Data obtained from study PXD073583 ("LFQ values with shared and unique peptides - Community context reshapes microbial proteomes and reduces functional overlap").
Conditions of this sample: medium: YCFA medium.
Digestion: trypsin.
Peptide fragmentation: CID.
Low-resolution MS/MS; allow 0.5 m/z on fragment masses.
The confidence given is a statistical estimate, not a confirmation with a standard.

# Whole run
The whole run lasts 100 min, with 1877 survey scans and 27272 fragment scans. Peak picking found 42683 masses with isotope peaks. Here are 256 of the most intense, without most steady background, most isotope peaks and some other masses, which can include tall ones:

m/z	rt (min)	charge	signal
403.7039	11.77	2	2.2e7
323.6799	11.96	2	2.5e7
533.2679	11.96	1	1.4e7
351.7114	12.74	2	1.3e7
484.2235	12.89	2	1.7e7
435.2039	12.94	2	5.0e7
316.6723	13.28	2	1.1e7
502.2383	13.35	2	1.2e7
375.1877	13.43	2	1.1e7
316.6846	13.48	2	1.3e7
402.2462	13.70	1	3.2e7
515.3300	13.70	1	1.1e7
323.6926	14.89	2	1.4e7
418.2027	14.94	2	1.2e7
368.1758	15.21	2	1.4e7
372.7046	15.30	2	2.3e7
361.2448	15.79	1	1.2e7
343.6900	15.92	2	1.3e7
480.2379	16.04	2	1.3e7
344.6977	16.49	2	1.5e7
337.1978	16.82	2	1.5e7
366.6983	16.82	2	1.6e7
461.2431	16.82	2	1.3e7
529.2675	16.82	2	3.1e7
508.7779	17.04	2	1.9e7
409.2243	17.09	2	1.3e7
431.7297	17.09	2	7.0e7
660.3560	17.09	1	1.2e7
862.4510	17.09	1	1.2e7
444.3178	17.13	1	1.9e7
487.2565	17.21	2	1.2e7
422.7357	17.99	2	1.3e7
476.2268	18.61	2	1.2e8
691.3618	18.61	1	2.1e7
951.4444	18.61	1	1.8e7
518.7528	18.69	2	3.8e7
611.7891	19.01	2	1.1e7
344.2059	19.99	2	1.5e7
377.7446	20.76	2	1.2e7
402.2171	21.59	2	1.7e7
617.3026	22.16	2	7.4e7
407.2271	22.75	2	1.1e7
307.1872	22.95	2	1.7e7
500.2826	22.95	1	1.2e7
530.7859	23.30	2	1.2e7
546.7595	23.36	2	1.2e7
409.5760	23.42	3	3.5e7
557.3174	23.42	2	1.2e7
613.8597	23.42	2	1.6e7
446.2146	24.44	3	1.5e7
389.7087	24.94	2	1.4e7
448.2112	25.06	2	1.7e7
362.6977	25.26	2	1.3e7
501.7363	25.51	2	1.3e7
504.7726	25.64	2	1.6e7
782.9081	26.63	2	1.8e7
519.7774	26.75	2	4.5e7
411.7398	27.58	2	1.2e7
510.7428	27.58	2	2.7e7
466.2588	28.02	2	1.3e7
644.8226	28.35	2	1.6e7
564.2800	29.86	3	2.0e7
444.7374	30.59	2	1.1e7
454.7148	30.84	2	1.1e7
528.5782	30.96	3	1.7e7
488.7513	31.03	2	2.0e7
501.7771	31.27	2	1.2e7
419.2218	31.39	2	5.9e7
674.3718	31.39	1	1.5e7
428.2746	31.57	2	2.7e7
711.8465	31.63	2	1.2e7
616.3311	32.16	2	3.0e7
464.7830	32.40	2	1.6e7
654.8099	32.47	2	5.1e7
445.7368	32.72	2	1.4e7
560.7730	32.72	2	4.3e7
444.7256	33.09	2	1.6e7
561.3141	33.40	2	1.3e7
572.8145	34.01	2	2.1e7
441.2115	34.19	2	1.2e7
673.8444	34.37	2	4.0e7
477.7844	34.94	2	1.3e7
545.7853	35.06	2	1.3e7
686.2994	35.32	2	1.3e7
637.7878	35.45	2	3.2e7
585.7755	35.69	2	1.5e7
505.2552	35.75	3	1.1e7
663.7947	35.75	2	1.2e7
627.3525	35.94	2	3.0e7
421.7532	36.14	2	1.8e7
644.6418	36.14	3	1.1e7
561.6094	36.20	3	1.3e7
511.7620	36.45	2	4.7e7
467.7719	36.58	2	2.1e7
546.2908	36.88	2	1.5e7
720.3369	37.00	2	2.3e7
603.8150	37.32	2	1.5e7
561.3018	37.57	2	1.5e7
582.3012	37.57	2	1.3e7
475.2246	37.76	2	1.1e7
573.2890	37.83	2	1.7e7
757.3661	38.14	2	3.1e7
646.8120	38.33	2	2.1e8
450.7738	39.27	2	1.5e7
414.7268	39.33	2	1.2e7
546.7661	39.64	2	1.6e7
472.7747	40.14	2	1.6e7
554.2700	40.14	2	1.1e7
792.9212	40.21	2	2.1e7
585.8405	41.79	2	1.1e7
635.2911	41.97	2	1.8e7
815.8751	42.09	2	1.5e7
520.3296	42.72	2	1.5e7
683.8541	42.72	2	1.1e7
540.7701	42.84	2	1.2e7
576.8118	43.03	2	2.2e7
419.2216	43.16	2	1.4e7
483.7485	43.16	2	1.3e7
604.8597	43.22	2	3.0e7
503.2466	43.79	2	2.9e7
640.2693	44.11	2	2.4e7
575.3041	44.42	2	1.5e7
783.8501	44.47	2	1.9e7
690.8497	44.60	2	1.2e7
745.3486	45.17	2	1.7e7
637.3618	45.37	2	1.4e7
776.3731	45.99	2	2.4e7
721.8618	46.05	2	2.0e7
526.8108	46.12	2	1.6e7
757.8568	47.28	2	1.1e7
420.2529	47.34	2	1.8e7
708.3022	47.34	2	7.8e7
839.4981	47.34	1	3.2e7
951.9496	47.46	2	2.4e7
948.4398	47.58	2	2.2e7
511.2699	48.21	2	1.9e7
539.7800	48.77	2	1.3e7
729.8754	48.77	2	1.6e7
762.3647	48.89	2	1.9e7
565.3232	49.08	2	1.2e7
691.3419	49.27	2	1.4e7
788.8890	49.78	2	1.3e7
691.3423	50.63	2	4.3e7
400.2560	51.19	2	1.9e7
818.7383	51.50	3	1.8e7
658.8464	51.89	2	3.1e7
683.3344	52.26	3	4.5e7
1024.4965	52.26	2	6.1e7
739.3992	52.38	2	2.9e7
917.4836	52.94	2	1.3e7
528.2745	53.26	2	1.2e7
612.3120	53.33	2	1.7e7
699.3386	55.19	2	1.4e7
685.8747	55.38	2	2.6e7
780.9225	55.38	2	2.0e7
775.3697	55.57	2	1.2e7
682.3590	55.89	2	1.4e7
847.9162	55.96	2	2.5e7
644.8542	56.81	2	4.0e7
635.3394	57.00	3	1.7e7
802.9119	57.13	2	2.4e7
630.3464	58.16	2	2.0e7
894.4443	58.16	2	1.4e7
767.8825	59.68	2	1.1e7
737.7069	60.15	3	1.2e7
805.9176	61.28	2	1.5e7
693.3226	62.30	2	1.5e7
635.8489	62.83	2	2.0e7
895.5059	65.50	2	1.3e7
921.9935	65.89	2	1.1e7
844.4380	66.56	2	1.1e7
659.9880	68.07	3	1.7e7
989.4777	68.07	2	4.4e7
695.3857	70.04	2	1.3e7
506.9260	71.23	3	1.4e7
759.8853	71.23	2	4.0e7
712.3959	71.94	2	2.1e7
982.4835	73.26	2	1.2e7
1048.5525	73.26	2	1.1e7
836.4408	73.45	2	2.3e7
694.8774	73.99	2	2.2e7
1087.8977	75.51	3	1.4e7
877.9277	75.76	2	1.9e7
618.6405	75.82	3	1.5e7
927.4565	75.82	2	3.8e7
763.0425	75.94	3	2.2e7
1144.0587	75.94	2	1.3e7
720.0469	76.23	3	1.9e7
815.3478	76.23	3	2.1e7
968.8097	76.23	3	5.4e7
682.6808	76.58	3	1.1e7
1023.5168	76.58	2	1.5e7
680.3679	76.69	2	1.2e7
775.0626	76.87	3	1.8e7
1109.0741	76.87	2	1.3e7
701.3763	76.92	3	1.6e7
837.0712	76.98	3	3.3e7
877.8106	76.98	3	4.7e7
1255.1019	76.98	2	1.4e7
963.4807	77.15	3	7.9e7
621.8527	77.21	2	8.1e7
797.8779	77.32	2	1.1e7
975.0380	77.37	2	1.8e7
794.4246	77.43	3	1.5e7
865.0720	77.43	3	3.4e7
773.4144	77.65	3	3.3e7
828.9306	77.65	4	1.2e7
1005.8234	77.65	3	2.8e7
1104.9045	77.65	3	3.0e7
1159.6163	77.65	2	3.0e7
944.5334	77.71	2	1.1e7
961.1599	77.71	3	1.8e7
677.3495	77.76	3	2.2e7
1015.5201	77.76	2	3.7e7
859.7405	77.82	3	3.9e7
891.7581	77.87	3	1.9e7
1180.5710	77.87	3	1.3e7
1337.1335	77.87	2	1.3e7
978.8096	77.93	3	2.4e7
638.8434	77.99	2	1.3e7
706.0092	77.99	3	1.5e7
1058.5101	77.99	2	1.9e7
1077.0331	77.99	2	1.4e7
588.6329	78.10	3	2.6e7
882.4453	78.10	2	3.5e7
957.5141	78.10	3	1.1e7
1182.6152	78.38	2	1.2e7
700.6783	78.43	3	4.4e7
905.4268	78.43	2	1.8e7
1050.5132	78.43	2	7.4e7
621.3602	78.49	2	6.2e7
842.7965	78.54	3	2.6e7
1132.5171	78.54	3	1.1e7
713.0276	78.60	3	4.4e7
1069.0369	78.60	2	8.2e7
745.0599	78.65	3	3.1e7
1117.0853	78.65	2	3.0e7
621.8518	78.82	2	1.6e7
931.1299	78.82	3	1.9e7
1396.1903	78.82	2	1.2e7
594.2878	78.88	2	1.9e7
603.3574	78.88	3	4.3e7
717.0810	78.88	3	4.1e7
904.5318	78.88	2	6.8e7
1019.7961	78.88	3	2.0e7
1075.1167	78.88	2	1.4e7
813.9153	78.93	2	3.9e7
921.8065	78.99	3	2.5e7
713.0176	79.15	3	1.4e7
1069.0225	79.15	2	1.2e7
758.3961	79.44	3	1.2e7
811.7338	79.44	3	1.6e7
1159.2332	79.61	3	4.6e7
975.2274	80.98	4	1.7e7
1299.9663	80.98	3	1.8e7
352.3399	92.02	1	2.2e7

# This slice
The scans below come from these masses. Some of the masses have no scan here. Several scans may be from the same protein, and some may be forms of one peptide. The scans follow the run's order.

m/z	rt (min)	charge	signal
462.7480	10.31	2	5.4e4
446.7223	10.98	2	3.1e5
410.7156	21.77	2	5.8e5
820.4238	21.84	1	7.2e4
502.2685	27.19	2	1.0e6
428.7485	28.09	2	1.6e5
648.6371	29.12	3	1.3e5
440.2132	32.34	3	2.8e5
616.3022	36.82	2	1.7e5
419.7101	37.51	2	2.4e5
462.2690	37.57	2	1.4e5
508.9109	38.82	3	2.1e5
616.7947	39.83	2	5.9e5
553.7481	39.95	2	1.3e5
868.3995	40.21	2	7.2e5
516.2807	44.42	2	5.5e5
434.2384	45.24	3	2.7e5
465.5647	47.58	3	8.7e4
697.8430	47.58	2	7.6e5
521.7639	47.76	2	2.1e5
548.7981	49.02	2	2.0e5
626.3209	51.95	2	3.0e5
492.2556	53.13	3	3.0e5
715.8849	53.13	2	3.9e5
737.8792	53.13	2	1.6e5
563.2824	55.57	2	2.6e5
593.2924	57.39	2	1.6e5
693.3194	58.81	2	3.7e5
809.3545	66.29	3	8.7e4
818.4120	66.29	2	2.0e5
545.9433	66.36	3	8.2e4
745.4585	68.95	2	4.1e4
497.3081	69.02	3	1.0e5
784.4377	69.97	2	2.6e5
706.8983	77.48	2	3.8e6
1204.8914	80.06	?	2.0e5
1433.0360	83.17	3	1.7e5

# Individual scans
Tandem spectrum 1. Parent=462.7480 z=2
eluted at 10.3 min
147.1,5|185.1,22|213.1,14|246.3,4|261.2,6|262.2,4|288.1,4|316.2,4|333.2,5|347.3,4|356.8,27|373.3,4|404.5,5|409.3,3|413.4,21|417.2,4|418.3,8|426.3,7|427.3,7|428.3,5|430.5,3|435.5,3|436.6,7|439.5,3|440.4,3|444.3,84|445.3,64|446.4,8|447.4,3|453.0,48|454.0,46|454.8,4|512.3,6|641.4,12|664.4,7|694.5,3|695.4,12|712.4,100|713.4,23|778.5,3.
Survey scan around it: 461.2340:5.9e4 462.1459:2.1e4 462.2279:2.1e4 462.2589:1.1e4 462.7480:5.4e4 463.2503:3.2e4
Match: VIAENHNK - 99%
Source protein: asparagine synthase (glutamine-hydrolyzing) (SAMN02745229_01329, A0A1M5XV30, Butyrivibrio fibrisolvens)
Explained peaks: y6+ 712.4 | y6++ 356.8 | y6+ iso1 713.4 | a2+ 185.1 | b4+ or y7++ 413.4 | b2+ 213.1 | y6-NH3+ 695.4 | y5+ 641.4 | b6+ 664.4 | y4+ 512.3 | y2+ 261.2 | y1+ 147.1 | y6-H2O+ 694.5 | b7+ 778.5

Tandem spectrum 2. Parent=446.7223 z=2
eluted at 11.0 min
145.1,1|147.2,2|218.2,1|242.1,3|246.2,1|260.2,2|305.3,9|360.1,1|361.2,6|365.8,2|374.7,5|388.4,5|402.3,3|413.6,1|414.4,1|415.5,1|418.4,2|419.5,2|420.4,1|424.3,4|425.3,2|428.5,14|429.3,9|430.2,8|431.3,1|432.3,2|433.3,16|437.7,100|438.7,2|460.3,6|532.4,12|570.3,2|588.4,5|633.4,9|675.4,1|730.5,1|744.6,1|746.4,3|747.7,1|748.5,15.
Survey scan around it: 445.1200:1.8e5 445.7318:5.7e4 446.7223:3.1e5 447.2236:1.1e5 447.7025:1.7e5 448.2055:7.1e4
Match: GSDTVQSAK - 99%
Source protein: DNA gyrase subunit A (gyrA, A0A1M6C5E6, Butyrivibrio fibrisolvens)
Explained peaks: prec-H2O++ 437.7 | y4+ 433.3 | y7+ 748.5 | y5+ 532.4 | y3+ 305.3 | y6+ 633.4 | b5+ 460.3 | b4+ 361.2 | b6+ 588.4 | y7++ 374.7 | b3-H2O+ 242.1 | b8+ 746.4 | b3+ 260.2 | y8++ 418.4 | b6-H2O+ 570.3 | a5+ 432.3 | y1+ 147.2 | b7+ 675.4 | y2+ 218.2

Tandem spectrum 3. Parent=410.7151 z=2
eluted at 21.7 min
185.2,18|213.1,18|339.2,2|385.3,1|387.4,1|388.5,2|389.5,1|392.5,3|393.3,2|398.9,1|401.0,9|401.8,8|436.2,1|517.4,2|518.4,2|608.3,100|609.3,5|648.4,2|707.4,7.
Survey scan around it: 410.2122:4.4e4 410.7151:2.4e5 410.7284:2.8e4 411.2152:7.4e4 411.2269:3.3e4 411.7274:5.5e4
Match: IVGDTMGK - 90%
Source protein: DNA gyrase subunit A (gyrA, A0A1M6C5E6, Butyrivibrio fibrisolvens)
Explained peaks: y6+ 608.3 | a2+ 185.2 | b2+ 213.1 | y7+ 707.4 | y6+ iso1 609.3

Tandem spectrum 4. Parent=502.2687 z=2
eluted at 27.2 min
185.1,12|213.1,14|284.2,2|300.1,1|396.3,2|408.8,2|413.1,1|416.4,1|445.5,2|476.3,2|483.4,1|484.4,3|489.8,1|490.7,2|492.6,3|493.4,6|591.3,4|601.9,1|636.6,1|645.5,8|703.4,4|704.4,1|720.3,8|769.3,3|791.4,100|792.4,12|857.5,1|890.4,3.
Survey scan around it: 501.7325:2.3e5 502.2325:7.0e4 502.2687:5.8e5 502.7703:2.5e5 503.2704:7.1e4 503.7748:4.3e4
Match: LVAEDESIK - 98%
Source protein: DNA-binding transcriptional regulator, MocR family, contains an aminotransferase domain (SAMN02745229_00904, A0A1M5W4Q8, Butyrivibrio fibrisolvens)
Explained peaks: y7+ 791.4 | b2+ 213.1 | a2+ 185.1 | y7+ iso1 792.4 | y6+ 720.3 | prec-H2O++ 493.4 | y5+ 591.3 | y6-NH3+ 703.4 | y8+ 890.4 | b3+ 284.2 | y6-NH3+ iso1 704.4

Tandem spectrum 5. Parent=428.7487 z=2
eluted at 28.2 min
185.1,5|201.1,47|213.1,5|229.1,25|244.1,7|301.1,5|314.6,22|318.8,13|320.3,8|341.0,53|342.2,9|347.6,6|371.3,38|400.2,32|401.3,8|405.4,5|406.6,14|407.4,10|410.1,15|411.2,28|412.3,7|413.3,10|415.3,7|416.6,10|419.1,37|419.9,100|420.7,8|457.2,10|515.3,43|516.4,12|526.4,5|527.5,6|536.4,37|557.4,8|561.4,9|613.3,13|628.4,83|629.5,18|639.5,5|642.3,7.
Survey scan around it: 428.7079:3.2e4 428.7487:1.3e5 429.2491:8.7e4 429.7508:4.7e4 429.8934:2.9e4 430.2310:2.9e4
Match: DLLDRPK - 99%
Source protein: asparagine synthase (glutamine-hydrolyzing) (SAMN02745229_01329, A0A1M5XV30, Butyrivibrio fibrisolvens)
Explained peaks: prec-H2O++ 419.9 | y5+ 628.4 | a2+ 201.1 | y4+ 515.3 | y6++ 371.3 | y3+ 400.2 | b2+ 229.1 | y5++ 314.6 | y5+ iso1 629.5 | b5+ 613.3 | y4+ iso1 516.4 | b4+ 457.2 | b3+ 342.2 | y3+ iso1 401.3 | y2+ 244.1

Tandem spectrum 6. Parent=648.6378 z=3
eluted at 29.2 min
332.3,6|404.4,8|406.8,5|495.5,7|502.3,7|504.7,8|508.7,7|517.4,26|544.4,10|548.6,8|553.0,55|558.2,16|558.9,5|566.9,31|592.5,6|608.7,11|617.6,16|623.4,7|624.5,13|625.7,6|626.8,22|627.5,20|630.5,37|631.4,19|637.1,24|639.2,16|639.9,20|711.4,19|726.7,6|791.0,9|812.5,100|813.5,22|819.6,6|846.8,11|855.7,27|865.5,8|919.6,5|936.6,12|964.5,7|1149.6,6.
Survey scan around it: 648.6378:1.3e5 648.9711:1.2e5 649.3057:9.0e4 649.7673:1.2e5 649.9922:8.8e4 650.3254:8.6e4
Match: AYEENSKNPVTSYDQAK - 99%
Source protein: asparagine synthase (glutamine-hydrolyzing) (SAMN02745229_01329, A0A1M5XV30, Butyrivibrio fibrisolvens)
Explained peaks: y7+ 812.5 | y10-H2O++ 553.0 | b10++ 566.9 | y15++ 855.7 | b9++ 517.4 | y7+ iso1 813.5 | y6+ 711.4 | b11++ 617.6 | b10-H2O++ 558.2 | y5+ 624.5 | b8+ 936.6 | b11-H2O++ 608.7 | y14++ or b14-H2O++ 791.0 | y9++ 504.7 | y13++ 726.7 | y7++ 406.8

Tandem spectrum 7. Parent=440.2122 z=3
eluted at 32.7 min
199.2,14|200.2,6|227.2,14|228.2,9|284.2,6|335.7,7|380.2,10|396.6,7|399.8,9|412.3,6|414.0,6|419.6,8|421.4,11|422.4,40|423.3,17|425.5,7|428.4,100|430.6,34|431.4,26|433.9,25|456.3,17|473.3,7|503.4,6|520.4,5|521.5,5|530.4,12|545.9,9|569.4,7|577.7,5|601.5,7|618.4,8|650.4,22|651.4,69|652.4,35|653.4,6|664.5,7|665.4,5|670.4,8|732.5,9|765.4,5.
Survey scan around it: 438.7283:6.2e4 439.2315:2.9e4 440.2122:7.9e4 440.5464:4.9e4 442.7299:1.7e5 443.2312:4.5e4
Match: QMNFQTIGHDK - 99%
Source protein: DNA-binding transcriptional regulator, MocR family, contains an aminotransferase domain (SAMN02745229_00904, A0A1M5W4Q8, Butyrivibrio fibrisolvens)
Explained peaks: y4+ 456.3 | y9++ 530.4 | y7++ 399.8 | y6+ 670.4 | y6++ 335.7 | y5+ 569.4 | y8++ 473.3

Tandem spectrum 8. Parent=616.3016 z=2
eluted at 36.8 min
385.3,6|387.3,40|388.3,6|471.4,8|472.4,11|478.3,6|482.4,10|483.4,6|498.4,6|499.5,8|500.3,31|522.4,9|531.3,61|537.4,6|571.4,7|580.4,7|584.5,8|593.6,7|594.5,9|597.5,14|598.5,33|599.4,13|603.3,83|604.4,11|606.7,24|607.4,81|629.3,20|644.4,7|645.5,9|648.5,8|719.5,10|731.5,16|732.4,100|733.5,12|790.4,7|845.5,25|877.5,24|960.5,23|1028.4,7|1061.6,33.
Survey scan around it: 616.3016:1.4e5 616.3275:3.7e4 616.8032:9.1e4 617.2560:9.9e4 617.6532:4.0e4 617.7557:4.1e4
Match: AVTDIEPMNGGK - 99%
Source protein: DNA gyrase subunit A (gyrA, A0A1M6C5E6, Butyrivibrio fibrisolvens)
Explained peaks: y7+ 732.4 | y6+ 603.3 | prec-H2O++ 607.4 | y10++ 531.3 | b4+ 387.3 | y10+ 1061.6 | b5+ 500.3 | y8+ 845.5 | y9+ 960.5 | b6+ 629.3 | y7+ iso1 733.5 | y6+ iso1 604.4 | a5+ 472.4 | b5-H2O+ 482.4 | y10-H2O++ 522.4 | b10+ 1028.4 | b4+ iso1 388.3

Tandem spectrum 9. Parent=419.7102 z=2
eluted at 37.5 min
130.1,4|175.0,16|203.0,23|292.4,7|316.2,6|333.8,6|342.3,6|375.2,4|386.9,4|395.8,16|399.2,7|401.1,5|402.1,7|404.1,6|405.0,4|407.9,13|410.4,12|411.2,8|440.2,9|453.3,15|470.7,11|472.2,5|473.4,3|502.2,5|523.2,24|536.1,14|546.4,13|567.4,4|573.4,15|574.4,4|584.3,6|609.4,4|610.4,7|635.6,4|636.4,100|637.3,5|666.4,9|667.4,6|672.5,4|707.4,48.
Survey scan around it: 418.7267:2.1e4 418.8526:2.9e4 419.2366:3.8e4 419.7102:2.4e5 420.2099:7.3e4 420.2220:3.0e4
Match: MAIDNFK - 70%
Source protein: DNA gyrase subunit A (gyrA, A0A1M6C5E6, Butyrivibrio fibrisolvens), if the peptide is right
Explained peaks: y5+ 636.4 | y6+ 707.4 | y4+ 523.2 | b2+ 203.0 | a2+ 175.0 | b3+ 316.2 | y5+ iso1 637.3 | y1-NH3+ 130.1

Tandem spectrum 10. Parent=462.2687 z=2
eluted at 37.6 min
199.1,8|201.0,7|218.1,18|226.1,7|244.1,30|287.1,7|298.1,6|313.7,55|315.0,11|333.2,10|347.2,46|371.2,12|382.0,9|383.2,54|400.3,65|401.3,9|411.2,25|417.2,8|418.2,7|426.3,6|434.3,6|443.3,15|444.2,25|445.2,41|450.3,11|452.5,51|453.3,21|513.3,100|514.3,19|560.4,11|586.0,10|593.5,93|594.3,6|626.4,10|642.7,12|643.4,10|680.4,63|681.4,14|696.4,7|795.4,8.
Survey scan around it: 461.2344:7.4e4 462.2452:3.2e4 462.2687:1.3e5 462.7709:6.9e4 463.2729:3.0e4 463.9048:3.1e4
Match: (-17.03)-QADILRPK - 99%
Source protein: DNA-binding transcriptional regulator, MocR family, contains an aminotransferase domain (SAMN02745229_00904, A0A1M5W4Q8, Butyrivibrio fibrisolvens)
Explained peaks: y4+ 513.3 | y3+ 400.3 | b6+ 680.4 | y5++ 313.7 | y3-NH3+ or a4+ 383.2 | y2+ 244.1 | b4+ 411.2 | y4+ iso1 514.3 | b6+ iso1 681.4 | y6++ 371.2 | y5+ 626.4 | y3+ iso1 401.3 | y7-NH3+ 795.4 | y2-H2O+ 226.1 | b3+ 298.1

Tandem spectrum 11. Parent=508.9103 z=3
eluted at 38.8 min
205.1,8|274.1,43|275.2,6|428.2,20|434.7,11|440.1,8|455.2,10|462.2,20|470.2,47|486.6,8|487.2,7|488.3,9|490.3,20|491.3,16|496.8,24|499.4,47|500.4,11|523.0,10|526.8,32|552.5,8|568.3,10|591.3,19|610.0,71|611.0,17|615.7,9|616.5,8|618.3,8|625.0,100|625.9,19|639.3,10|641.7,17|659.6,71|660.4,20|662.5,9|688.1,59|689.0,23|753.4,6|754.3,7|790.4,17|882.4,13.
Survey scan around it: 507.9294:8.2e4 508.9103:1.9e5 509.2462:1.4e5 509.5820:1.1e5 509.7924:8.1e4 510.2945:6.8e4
Match: EITEIADKYGDDR - 99%
Source protein: DNA gyrase subunit A (gyrA, A0A1M6C5E6, Butyrivibrio fibrisolvens)
Explained peaks: y5+ 625.0 | y8++ 470.2 | y9++ 526.8 | y4+ 462.2 | y5+ iso1 625.9 | y10++ 591.3 | y11++ 641.7 | b8-H2O+ 882.4 | y7++ 434.7 | b6-H2O+ 639.3 | b4-H2O+ 455.2 | b5-H2O+ 568.3 | b11++ 618.3 | b7-H2O+ 754.3 | y6+ 753.4

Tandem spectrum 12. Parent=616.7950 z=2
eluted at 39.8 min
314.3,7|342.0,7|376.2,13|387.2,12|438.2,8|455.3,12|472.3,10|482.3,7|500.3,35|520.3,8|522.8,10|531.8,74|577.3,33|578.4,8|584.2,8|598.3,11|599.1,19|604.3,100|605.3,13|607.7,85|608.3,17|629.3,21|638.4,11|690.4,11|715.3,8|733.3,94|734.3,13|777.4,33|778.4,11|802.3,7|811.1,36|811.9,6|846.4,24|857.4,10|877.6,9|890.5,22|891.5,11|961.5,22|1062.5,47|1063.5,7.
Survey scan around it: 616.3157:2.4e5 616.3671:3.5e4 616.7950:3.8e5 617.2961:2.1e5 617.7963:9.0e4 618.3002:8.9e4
Compared with scan 8, this peptide measures about 0.99 Da heavier. Shared peaks include scan 8's b4+, b5+, b6+ and y10++.
Match: AVTDIEPMN(+0.98)GGK - 95%
Source protein: DNA gyrase subunit A (gyrA, A0A1M6C5E6, Butyrivibrio fibrisolvens)
Explained peaks: y6+ 604.3 | y7+ 733.3 | prec-H2O++ 607.7 | y10++ 531.8 | y10+ 1062.5 | b5+ 500.3 | y8+ 846.4 | y9+ 961.5 | b6+ 629.3 | y6+ iso1 605.3 | y7+ iso1 734.3 | y4+ 376.2 | b4+ 387.2 | b8+ 857.4 | y10-H2O++ 522.8 | a5+ 472.3 | y7-H2O+ 715.3 | b5-H2O+ 482.3 | y10+ iso1 1063.5

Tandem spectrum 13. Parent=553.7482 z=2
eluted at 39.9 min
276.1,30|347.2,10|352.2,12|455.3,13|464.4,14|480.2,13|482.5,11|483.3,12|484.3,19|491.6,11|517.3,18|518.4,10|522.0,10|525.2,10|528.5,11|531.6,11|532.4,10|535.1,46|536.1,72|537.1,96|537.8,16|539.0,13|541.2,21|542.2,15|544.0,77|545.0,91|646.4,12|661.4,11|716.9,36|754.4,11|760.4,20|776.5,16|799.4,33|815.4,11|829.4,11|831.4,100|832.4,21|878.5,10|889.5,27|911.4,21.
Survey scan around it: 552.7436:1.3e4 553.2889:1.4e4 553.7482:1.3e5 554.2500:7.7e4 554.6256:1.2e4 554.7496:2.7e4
Match: unassigned

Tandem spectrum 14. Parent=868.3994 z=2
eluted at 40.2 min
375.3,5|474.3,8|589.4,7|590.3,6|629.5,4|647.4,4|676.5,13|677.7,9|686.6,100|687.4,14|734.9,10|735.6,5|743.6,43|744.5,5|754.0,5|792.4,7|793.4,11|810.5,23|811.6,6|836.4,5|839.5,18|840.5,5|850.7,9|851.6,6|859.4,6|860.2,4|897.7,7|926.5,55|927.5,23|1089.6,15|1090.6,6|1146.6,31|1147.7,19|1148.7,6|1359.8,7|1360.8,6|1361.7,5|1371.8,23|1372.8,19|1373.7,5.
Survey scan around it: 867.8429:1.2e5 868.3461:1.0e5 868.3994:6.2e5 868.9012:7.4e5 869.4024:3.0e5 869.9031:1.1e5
Match: YSNPQGYSYSDVTVR - 99%
Source protein: DNA-binding transcriptional regulator, MocR family, contains an aminotransferase domain (SAMN02745229_00904, A0A1M5W4Q8, Butyrivibrio fibrisolvens)
Explained peaks: y12++ 686.6 | y8+ 926.5 | y13++ 743.6 | y10+ 1146.6 | b7+ 810.5 | y8+ iso1 927.5 | y12+ 1371.8 | y10+ iso1 1147.7 | y12+ iso1 1372.8 | y7+ 839.5 | y9+ 1089.6 | y6+ 676.5 | b7-NH3+ 793.4 | y4+ 474.3 | b8+ 897.7 | b7-H2O+ 792.4 | y5+ 589.4 | prec-H2O++ 859.4 | b5+ 590.3 | b7+ iso1 811.6 | y9+ iso1 1090.6 | b12+ 1361.7 | y7+ iso1 840.5 | y3+ 375.3 | b6+ 647.4

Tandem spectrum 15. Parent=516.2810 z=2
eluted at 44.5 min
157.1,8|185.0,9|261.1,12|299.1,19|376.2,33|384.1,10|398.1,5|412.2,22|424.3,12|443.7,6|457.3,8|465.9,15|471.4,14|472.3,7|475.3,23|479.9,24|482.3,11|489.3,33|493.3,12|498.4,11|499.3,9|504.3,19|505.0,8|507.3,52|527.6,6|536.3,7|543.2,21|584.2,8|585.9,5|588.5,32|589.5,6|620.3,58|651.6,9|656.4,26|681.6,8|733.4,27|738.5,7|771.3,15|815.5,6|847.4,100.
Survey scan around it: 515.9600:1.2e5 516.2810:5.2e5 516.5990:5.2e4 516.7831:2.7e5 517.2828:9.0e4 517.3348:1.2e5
Match: AINLMIDNK - 99%
Source protein: DNA gyrase subunit A (gyrA, A0A1M6C5E6, Butyrivibrio fibrisolvens)
Explained peaks: y7+ 847.4 | y5+ 620.3 | prec-H2O++ 507.3 | y4+ 489.3 | y3+ 376.2 | y6+ 733.4 | b6+ 656.4 | b4+ 412.2 | b5+ 543.2 | b3+ 299.1 | b7+ 771.3 | y7++ 424.3 | y2+ 261.1 | b2+ 185.0 | a2+ 157.1

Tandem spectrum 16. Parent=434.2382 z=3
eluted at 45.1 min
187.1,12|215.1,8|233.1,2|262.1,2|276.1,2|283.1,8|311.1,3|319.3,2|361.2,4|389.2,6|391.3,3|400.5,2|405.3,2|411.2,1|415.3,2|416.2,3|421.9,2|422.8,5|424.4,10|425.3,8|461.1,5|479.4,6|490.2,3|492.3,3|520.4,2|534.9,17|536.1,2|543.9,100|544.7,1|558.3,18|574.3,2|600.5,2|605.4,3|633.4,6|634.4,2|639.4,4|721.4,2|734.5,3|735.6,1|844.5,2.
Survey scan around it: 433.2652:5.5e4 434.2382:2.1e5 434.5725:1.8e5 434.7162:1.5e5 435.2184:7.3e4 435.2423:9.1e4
Match: not identified

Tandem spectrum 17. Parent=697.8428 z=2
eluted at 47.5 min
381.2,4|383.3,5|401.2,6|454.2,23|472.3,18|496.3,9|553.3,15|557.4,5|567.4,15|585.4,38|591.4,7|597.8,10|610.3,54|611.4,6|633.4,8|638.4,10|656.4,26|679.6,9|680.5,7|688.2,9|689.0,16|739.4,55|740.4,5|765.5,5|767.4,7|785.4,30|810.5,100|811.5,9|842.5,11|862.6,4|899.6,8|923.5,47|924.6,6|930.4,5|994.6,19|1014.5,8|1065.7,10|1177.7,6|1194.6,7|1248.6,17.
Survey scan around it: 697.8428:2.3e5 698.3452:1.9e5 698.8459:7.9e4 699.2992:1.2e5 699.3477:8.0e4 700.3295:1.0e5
Match: SLEAAIAEGGDYAK - 99%
Source protein: Basic membrane protein A (SAMN02745229_01754, A0A1M5YUZ2, Butyrivibrio fibrisolvens)
Explained peaks: y8+ 810.5 | y7+ 739.4 | y6+ 610.3 | y9+ 923.5 | b6+ 585.4 | b8+ 785.4 | b7+ 656.4 | b5-H2O+ 454.2 | y10+ 994.6 | b5+ 472.3 | b13+ 1248.6 | prec-H2O++ 689.0 | y5+ 553.3 | b6-H2O+ 567.4 | b9+ 842.5 | y11+ 1065.7 | y12++ 597.8 | b7-H2O+ 638.4 | y8+ iso1 811.5 | y4+ 496.3 | b10+ 899.6 | b11+ 1014.5 | y12+ 1194.6 | b8-H2O+ 767.4 | b4+ 401.2 | y9+ iso1 924.6 | y6+ iso1 611.4 | y7+ iso1 740.4 | b4-H2O+ 383.3 | a6+ 557.4 | y3+ 381.2

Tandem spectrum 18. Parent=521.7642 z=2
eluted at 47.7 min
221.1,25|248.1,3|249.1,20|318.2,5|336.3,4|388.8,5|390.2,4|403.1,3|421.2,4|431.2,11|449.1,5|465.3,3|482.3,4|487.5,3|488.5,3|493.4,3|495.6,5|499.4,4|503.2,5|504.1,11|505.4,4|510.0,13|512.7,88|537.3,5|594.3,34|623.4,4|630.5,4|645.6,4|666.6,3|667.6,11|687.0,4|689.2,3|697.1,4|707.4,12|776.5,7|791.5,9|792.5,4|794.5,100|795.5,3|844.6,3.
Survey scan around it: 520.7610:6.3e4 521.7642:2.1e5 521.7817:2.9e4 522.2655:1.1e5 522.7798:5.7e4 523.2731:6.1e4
Match: TFSIGFNEK - 99%
Source protein: asparagine synthase (glutamine-hydrolyzing) (SAMN02745229_01329, A0A1M5XV30, Butyrivibrio fibrisolvens)
Explained peaks: y7+ 794.5 | prec-H2O++ 512.7 | y5+ 594.3 | a2+ 221.1 | b2+ 249.1 | y6+ 707.4 | b4-H2O+ 431.2 | y7-H2O+ 776.5 | y4+ 537.3 | b3-H2O+ 318.2 | b3+ 336.3 | y3+ 390.2 | y7+ iso1 795.5

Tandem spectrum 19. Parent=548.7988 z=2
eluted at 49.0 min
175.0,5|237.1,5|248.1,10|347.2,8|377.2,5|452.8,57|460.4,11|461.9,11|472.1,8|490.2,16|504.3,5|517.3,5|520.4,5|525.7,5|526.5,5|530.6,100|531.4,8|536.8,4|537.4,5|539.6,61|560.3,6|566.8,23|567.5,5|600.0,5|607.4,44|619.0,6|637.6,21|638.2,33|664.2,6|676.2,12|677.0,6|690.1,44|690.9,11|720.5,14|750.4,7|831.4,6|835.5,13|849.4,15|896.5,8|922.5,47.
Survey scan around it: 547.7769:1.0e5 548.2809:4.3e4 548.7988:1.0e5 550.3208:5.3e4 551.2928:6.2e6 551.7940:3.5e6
Match: SSSDIFLVTK - 99%
Source protein: DNA gyrase subunit A (gyrA, A0A1M6C5E6, Butyrivibrio fibrisolvens)
Explained peaks: prec-H2O++ 539.6 | y8-H2O++ 452.8 | y8+ 922.5 | y5+ 607.4 | b5+ 490.2 | b8+ 849.4 | y6+ 720.5 | y7+ 835.5 | y4+ 460.4 | y8++ 461.9 | y2+ 248.1 | y3+ 347.2 | b7+ 750.4 | b8-H2O+ 831.4 | b4+ 377.2 | b2+ 175.0

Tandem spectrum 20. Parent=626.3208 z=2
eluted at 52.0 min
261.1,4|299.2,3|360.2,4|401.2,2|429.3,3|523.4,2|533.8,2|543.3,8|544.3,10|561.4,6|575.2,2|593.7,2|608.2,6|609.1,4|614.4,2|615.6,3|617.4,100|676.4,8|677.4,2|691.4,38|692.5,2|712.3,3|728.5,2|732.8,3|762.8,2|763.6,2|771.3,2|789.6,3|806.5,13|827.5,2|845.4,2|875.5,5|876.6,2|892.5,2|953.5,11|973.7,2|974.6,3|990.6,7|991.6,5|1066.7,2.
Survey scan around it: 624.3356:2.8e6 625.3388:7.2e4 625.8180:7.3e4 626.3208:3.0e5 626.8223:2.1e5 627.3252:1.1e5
Match: QGLFDPAYVNK - 99%
Source protein: asparagine synthase (glutamine-hydrolyzing) (SAMN02745229_01329, A0A1M5XV30, Butyrivibrio fibrisolvens)
Explained peaks: prec-H2O++ 617.4 | y6+ 691.4 | y7+ 806.5 | y8+ 953.5 | b5-NH3+ 544.3 | b5-H2O+ 543.3 | b5+ 561.4 | b9+ 991.6 | b8-NH3+ 875.5 | y3+ 360.2 | y2+ 261.1 | b3+ 299.2 | b9-NH3+ 974.6 | b4-NH3+ 429.3 | b7-NH3+ 712.3 | b8-NH3+ iso1 876.6 | y4+ 523.4 | y6+ iso1 692.5 | b8+ 892.5

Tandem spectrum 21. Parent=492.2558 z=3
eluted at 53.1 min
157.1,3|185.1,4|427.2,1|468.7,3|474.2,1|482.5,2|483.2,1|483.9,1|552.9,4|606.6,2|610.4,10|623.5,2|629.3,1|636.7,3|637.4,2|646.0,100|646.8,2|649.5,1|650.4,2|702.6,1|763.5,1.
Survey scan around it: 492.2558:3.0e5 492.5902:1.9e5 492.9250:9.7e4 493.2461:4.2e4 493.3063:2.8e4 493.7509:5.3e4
Match: ALADGTLHVFDTSK - 90%
Source protein: Basic membrane protein A (SAMN02745229_01754, A0A1M5YUZ2, Butyrivibrio fibrisolvens)
Explained peaks: y12++ 646.0 | y11++ 610.4 | y10++ 552.9 | b2+ 185.1 | y12-H2O++ 636.7 | a2+ 157.1 | y13+++ 468.7

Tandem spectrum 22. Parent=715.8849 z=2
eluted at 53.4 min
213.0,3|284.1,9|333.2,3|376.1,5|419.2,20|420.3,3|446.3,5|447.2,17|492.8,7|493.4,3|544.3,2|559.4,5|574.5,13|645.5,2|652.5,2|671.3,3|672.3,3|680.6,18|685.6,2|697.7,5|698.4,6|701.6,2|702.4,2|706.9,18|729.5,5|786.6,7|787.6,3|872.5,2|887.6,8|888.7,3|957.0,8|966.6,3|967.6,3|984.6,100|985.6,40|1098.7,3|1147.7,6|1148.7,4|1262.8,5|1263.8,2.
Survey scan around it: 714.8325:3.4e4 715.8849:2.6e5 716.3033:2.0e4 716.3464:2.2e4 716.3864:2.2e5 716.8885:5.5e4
Match: APDYPTGGIILGTR - 99%
Source protein: DNA gyrase subunit A (gyrA, A0A1M6C5E6, Butyrivibrio fibrisolvens)
Explained peaks: y10+ 984.6 | a4+ 419.2 | y13++ 680.6 | prec-H2O++ 706.9 | b4+ 447.2 | y11++ 574.5 | b3+ 284.1 | y9+ 887.6 | y10++ 492.8 | y8+ 786.6 | y11+ 1147.7 | y4+ 446.3 | y5+ 559.4 | y7+ 729.5 | y12+ 1262.8 | y11+ iso1 1148.7 | y9+ iso1 888.7 | b11+ 1098.7 | y10-H2O+ 966.6 | y3+ 333.2 | y8+ iso1 787.6 | y12+ iso1 1263.8 | b5+ 544.3 | b9+ 872.5 | b7+ 702.4

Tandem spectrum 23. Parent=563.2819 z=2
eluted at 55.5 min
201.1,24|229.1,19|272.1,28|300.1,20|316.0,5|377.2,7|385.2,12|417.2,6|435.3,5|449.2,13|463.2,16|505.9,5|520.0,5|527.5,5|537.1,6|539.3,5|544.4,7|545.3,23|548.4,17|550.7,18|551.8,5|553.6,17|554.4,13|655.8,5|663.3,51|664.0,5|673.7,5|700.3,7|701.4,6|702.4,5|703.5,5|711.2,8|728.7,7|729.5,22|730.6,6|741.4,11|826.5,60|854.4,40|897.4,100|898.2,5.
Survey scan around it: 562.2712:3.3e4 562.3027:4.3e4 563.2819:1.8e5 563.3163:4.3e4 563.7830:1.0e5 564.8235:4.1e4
Match: DIAYDYIPR - 99%
Source protein: asparagine synthase (glutamine-hydrolyzing) (SAMN02745229_01329, A0A1M5XV30, Butyrivibrio fibrisolvens)
Explained peaks: y7+ 897.4 | y6+ 826.5 | y5+ 663.3 | b7+ 854.4 | y2+ or a3+ 272.1 | a2+ 201.1 | b3+ 300.1 | b2+ 229.1 | y4+ 548.4 | b4+ 463.2 | y7++ 449.2 | y3+ 385.2 | b6+ 741.4 | a4+ 435.3 | y8++ 505.9

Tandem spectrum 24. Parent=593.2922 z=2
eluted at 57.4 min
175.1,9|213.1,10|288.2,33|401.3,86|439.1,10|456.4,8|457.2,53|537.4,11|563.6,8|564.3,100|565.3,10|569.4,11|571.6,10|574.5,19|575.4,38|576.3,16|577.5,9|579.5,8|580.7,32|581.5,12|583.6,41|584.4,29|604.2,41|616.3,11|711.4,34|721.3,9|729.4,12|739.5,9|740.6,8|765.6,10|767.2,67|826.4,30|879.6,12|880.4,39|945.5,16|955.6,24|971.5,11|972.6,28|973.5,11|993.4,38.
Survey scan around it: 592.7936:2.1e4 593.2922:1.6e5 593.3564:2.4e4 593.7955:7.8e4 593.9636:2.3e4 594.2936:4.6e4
Match: ETEDFYLIR - 99%
Source protein: asparagine synthase (glutamine-hydrolyzing) (SAMN02745229_01329, A0A1M5XV30, Butyrivibrio fibrisolvens)
Explained peaks: y4+ 564.3 | y3+ 401.3 | b6-H2O+ 767.2 | b4-H2O+ 457.2 | b5-H2O+ 604.2 | b7-H2O+ 880.4 | b8-H2O+ 993.4 | y5+ 711.4 | y2+ 288.2 | y6+ 826.4 | y7+ 955.6 | y4+ iso1 565.3 | b2-H2O+ 213.1 | y1+ 175.1

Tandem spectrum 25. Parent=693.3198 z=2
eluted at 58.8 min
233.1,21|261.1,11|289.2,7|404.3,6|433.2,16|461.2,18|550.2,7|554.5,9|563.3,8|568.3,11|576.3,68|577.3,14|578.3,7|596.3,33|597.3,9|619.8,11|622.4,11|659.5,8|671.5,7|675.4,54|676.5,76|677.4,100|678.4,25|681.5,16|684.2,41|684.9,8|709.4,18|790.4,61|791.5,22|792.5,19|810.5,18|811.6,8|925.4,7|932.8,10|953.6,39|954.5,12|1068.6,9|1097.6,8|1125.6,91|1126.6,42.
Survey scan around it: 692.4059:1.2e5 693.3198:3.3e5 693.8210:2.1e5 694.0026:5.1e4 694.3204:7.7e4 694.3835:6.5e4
Match: FIGDYLTN(+0.98)GDGGR - 99%
Source protein: asparagine synthase (glutamine-hydrolyzing) (SAMN02745229_01329, A0A1M5XV30, Butyrivibrio fibrisolvens)
Explained peaks: y7+ 677.4 | y11+ 1125.6 | y6+ 576.3 | y8+ 790.4 | y11+ iso1 1126.6 | prec-H2O++ 684.2 | y9+ 953.6 | b5+ 596.3 | y7+ iso1 678.4 | y8+ iso1 791.5 | a2+ 233.1 | b7+ 810.5 | b6+ 709.4 | y5+ 461.2 | b4+ 433.2 | y6+ iso1 577.3 | y9+ iso1 954.5 | b2+ 261.1 | y12++ 619.8 | a5+ 568.3 | y10+ 1068.6 | y11-H2O++ 554.5 | b5+ iso1 597.3 | b7+ iso1 811.6 | b10+ 1097.6 | y11++ 563.3 | b8+ 925.4 | y3+ 289.2 | y4+ 404.3

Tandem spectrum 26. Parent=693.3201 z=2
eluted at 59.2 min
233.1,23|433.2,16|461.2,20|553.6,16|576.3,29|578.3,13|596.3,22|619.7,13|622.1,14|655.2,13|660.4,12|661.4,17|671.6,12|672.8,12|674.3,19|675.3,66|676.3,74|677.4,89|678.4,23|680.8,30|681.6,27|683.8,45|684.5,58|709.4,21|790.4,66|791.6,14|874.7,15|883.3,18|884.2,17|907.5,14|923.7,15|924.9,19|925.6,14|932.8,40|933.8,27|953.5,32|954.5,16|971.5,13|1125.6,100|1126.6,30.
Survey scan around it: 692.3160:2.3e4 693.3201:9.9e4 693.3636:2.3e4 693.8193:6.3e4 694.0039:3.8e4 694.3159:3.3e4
The same precursor as scan 25 and at about the same time. The peaks in common include scan 25's b6+, b8+, y5+, y6+, y7+, y8+, y9+ and y11+.
Match: FIGDYLTN(+0.98)GDGGR - 98%
Source protein: asparagine synthase (glutamine-hydrolyzing) (SAMN02745229_01329, A0A1M5XV30, Butyrivibrio fibrisolvens)
Explained peaks: y11+ 1125.6 | y7+ 677.4 | y8+ 790.4 | prec-H2O++ 684.5 | y9+ 953.5 | y11+ iso1 1126.6 | y6+ 576.3 | y7+ iso1 678.4 | b5+ 596.3 | b6+ 709.4 | y5+ 461.2 | b4+ 433.2 | y9+ iso1 954.5 | b8+ 925.6 | y8+ iso1 791.6 | b8-H2O+ 907.5 | b5-H2O+ 578.3 | y7-NH3+ 660.4

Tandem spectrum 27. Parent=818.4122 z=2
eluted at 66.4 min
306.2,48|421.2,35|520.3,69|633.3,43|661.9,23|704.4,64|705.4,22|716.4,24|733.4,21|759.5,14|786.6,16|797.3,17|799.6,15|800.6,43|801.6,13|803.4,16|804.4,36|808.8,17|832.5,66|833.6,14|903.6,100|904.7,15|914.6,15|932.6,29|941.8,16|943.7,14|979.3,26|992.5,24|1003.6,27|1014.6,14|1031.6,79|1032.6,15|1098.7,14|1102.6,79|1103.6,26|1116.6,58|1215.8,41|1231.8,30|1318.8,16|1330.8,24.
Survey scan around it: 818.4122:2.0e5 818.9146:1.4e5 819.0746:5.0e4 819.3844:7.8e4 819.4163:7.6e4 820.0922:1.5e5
Match: FGLSEAQAQAIVDMR - 99%
Source protein: DNA gyrase subunit A (gyrA, A0A1M6C5E6, Butyrivibrio fibrisolvens)
Explained peaks: y8+ 903.6 | y9+ 1031.6 | y10+ 1102.6 | y4+ 520.3 | y7+ 832.5 | y6+ 704.4 | b11+ 1116.6 | y2+ 306.2 | y5+ 633.3 | b12+ 1215.8 | b8+ 804.4 | y3+ 421.2 | y11+ 1231.8 | b9+ 932.6 | b10+ 1003.6 | y10+ iso1 1103.6 | b13+ 1330.8 | y13++ or b7-NH3+ 716.4 | y6+ iso1 705.4 | b7+ 733.4 | y12+ 1318.8 | y8+ iso1 904.7 | y9+ iso1 1032.6 | b9-H2O+ 914.6 | y9-NH3+ 1014.6 | b11-H2O+ 1098.7 | y7+ iso1 833.6

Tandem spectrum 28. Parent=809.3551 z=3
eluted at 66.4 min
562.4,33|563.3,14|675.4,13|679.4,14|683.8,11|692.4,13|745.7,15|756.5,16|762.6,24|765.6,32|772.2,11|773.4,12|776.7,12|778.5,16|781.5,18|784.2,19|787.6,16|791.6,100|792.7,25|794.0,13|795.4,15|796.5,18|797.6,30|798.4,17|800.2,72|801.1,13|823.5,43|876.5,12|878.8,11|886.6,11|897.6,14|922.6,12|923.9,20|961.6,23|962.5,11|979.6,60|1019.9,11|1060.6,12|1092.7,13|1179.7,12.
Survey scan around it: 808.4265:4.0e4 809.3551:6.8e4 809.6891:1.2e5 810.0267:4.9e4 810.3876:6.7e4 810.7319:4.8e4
Match: GPNDN(+0.98)GVEIYDGPDGYSIGMAQR - 75%; alternatively GPN(+0.98)DNGVEIYDGPDGYSIGMAQR - 15%
These differ only in where the modification sits.
Source protein: asparagine synthase (glutamine-hydrolyzing) (SAMN02745229_01329, A0A1M5XV30, Butyrivibrio fibrisolvens)
Explained peaks under the best match: y5+ 562.4 | y14++ 765.6 | y7+ 762.6 | b19++ 961.6 | b8+ 784.2 | b9+ 897.6 | y5+ iso1 563.3 | y6+ 675.4 | b17++ 876.5 | b10+ 1060.6 | y13++ 683.8 | y16++ 886.6

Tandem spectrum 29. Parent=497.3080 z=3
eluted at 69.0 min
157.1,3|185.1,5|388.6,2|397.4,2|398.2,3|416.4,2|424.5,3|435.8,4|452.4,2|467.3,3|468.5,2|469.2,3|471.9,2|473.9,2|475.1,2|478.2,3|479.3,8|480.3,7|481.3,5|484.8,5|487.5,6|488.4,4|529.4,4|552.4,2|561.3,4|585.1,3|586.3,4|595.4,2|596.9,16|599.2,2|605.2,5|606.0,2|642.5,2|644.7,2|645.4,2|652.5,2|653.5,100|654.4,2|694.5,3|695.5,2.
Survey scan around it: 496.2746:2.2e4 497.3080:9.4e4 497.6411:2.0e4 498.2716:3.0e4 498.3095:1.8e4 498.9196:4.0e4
Match: AILADHNLLLGVIK - 90%
Source protein: DNA gyrase subunit A (gyrA, A0A1M6C5E6, Butyrivibrio fibrisolvens)
Explained peaks: y12++ 653.5 | y11++ 596.9 | b2+ 185.1 | y5+ 529.4 | y10++ 561.3 | a2+ 157.1 | y6+ 642.5

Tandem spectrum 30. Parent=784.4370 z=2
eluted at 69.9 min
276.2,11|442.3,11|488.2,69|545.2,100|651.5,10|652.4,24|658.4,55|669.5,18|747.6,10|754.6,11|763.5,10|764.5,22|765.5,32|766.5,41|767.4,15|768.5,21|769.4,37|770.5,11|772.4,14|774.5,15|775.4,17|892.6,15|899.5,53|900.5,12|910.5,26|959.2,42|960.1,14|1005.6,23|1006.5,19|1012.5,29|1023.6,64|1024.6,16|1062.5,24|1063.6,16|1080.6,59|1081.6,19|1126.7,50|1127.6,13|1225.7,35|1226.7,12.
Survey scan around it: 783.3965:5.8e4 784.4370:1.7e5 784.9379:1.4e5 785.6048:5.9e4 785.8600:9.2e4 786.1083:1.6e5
Match: GTAIVNLLQLGPDEK - 99%
Source protein: DNA gyrase subunit A (gyrA, A0A1M6C5E6, Butyrivibrio fibrisolvens)
Explained peaks: y5+ 545.2 | y4+ 488.2 | b10+ 1023.6 | b11+ 1080.6 | y6+ 658.4 | y8+ 899.5 | y10+ 1126.7 | y11+ 1225.7 | y9+ 1012.5 | b9+ 910.5 | b11-H2O+ 1062.5 | b7-NH3+ 652.4 | b10-H2O+ 1005.6 | b8-H2O+ 764.5 | b11+ iso1 1081.6 | prec-H2O++ 775.4 | b10+ iso1 1024.6 | b9-H2O+ 892.6 | y10+ iso1 1127.6 | y11+ iso1 1226.7 | y8+ iso1 900.5 | y2+ 276.2 | b5+ 442.3

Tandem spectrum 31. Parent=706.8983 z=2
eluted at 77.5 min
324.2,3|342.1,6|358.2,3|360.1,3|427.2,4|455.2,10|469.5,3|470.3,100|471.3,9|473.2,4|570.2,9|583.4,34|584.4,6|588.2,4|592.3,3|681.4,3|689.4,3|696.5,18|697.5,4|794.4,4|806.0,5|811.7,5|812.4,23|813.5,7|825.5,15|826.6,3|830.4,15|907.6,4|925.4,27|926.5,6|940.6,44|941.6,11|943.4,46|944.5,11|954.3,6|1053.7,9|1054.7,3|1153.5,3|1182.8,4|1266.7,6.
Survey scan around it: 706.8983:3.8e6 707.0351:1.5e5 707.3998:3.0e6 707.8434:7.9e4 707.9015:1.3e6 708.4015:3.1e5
Match: ETEIDELLPIIK - 99%
Source protein: DNA gyrase subunit A (gyrA, A0A1M6C5E6, Butyrivibrio fibrisolvens)
Explained peaks: y4+ 470.3 | b8+ 943.4 | y8+ 940.6 | y5+ 583.4 | b8-H2O+ 925.4 | b7-H2O+ 812.4 | y6+ 696.5 | b7+ 830.4 | y7+ 825.5 | y8+ iso1 941.6 | b8+ iso1 944.5 | b4-H2O+ 455.2 | y9+ 1053.7 | b5-H2O+ 570.2 | y4+ iso1 471.3 | b7-H2O+ iso1 813.5 | b8-H2O+ iso1 926.5 | y5+ iso1 584.4 | b3-H2O+ 342.1 | b11+ 1266.7 | y10+ 1182.8 | b4+ 473.2 | y6+ iso1 697.5 | b5+ 588.2 | b10+ 1153.5 | a6+ 689.4 | y9+ iso1 1054.7 | y7+ iso1 826.6 | b3+ 360.1

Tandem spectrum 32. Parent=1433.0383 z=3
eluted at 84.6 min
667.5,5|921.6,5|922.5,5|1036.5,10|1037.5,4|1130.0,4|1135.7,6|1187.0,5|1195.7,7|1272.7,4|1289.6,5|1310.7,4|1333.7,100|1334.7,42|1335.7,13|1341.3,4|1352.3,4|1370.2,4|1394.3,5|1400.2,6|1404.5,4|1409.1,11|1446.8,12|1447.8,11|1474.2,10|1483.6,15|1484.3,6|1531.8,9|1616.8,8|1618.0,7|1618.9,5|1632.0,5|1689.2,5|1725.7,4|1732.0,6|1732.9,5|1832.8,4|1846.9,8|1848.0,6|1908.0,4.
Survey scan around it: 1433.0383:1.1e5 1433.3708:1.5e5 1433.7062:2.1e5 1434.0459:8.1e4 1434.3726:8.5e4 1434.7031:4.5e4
Match: no reliable match

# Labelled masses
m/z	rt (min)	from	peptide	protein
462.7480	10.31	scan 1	VIAENHNK	asparagine synthase (glutamine-hydrolyzing) (A0A1M5XV30)
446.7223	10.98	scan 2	GSDTVQSAK	gyrA
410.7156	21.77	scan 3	IVGDTMGK	gyrA
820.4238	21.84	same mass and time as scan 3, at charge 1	IVGDTMGK	gyrA
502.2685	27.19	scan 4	LVAEDESIK	DNA-binding transcriptional regulator, MocR family, contains an aminotransferase domain (A0A1M5W4Q8)
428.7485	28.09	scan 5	DLLDRPK	asparagine synthase (glutamine-hydrolyzing) (A0A1M5XV30)
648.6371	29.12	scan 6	AYEENSKNPVTSYDQAK	asparagine synthase (glutamine-hydrolyzing) (A0A1M5XV30)
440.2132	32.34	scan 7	QMNFQTIGHDK	DNA-binding transcriptional regulator, MocR family, contains an aminotransferase domain (A0A1M5W4Q8)
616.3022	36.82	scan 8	AVTDIEPMNGGK	gyrA
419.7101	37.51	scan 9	MAIDNFK (uncertain)	gyrA, if the peptide is right
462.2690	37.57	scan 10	(-17.03)-QADILRPK	DNA-binding transcriptional regulator, MocR family, contains an aminotransferase domain (A0A1M5W4Q8)
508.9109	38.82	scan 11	EITEIADKYGDDR	gyrA
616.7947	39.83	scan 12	AVTDIEPMN(+0.98)GGK	gyrA
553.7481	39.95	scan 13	unknown	-
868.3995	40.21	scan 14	YSNPQGYSYSDVTVR	DNA-binding transcriptional regulator, MocR family, contains an aminotransferase domain (A0A1M5W4Q8)
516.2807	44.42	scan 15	AINLMIDNK	gyrA
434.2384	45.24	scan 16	unknown	-
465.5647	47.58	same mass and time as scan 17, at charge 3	SLEAAIAEGGDYAK	Basic membrane protein A (A0A1M5YUZ2)
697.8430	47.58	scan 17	SLEAAIAEGGDYAK	Basic membrane protein A (A0A1M5YUZ2)
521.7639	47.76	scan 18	TFSIGFNEK	asparagine synthase (glutamine-hydrolyzing) (A0A1M5XV30)
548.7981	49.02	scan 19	SSSDIFLVTK	gyrA
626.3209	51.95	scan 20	QGLFDPAYVNK	asparagine synthase (glutamine-hydrolyzing) (A0A1M5XV30)
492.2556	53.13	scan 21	ALADGTLHVFDTSK	Basic membrane protein A (A0A1M5YUZ2)
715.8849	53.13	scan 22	APDYPTGGIILGTR	gyrA
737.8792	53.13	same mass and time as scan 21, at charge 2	ALADGTLHVFDTSK	Basic membrane protein A (A0A1M5YUZ2)
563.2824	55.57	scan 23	DIAYDYIPR	asparagine synthase (glutamine-hydrolyzing) (A0A1M5XV30)
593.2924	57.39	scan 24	ETEDFYLIR	asparagine synthase (glutamine-hydrolyzing) (A0A1M5XV30)
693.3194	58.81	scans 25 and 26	FIGDYLTN(+0.98)GDGGR	asparagine synthase (glutamine-hydrolyzing) (A0A1M5XV30)
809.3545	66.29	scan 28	GPNDN(+0.98)GVEIYDGPDGYSIGMAQR (site uncertain)	asparagine synthase (glutamine-hydrolyzing) (A0A1M5XV30)
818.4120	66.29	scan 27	FGLSEAQAQAIVDMR	gyrA
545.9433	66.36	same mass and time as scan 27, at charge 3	FGLSEAQAQAIVDMR	gyrA
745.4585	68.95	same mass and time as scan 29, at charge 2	AILADHNLLLGVIK	gyrA
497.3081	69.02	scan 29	AILADHNLLLGVIK	gyrA
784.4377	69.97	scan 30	GTAIVNLLQLGPDEK	gyrA
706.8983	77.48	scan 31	ETEIDELLPIIK	gyrA
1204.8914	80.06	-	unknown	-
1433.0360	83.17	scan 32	unknown	-

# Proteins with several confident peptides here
- Scans 1, 5, 6, 18, 20, 23, 24, 25, 26 and 28: 9 peptides of asparagine synthase (glutamine-hydrolyzing) (SAMN02745229_01329, A0A1M5XV30, Butyrivibrio fibrisolvens). These scans cover residues 29-51, 132-140, 227-243, 291-299, 421-428, 533-548 and 579-602 of its 627 residues.
- Scans 2, 3, 8, 11, 12, 15, 19, 22, 27, 29, 30 and 31: 11 peptides of DNA gyrase subunit A (gyrA, A0A1M6C5E6, Butyrivibrio fibrisolvens). These scans cover residues 93-100, 217-225, 231-256, 273-284, 427-435, 442-456, 484-497, 499-511, 610-624 and 685-694 of its 896 residues. Scan 9 may belong here too.
- Scans 4, 7, 10 and 14: 4 peptides of DNA-binding transcriptional regulator, MocR family, contains an aminotransferase domain (SAMN02745229_00904, A0A1M5W4Q8, Butyrivibrio fibrisolvens). These scans cover residues 178-186, 194-208, 289-299 and 322-329 of its 435 residues.
- Scans 17 and 21: 2 peptides of Basic membrane protein A (SAMN02745229_01754, A0A1M5YUZ2, Butyrivibrio fibrisolvens). These scans cover residues 353-366 and 373-386 of its 419 residues.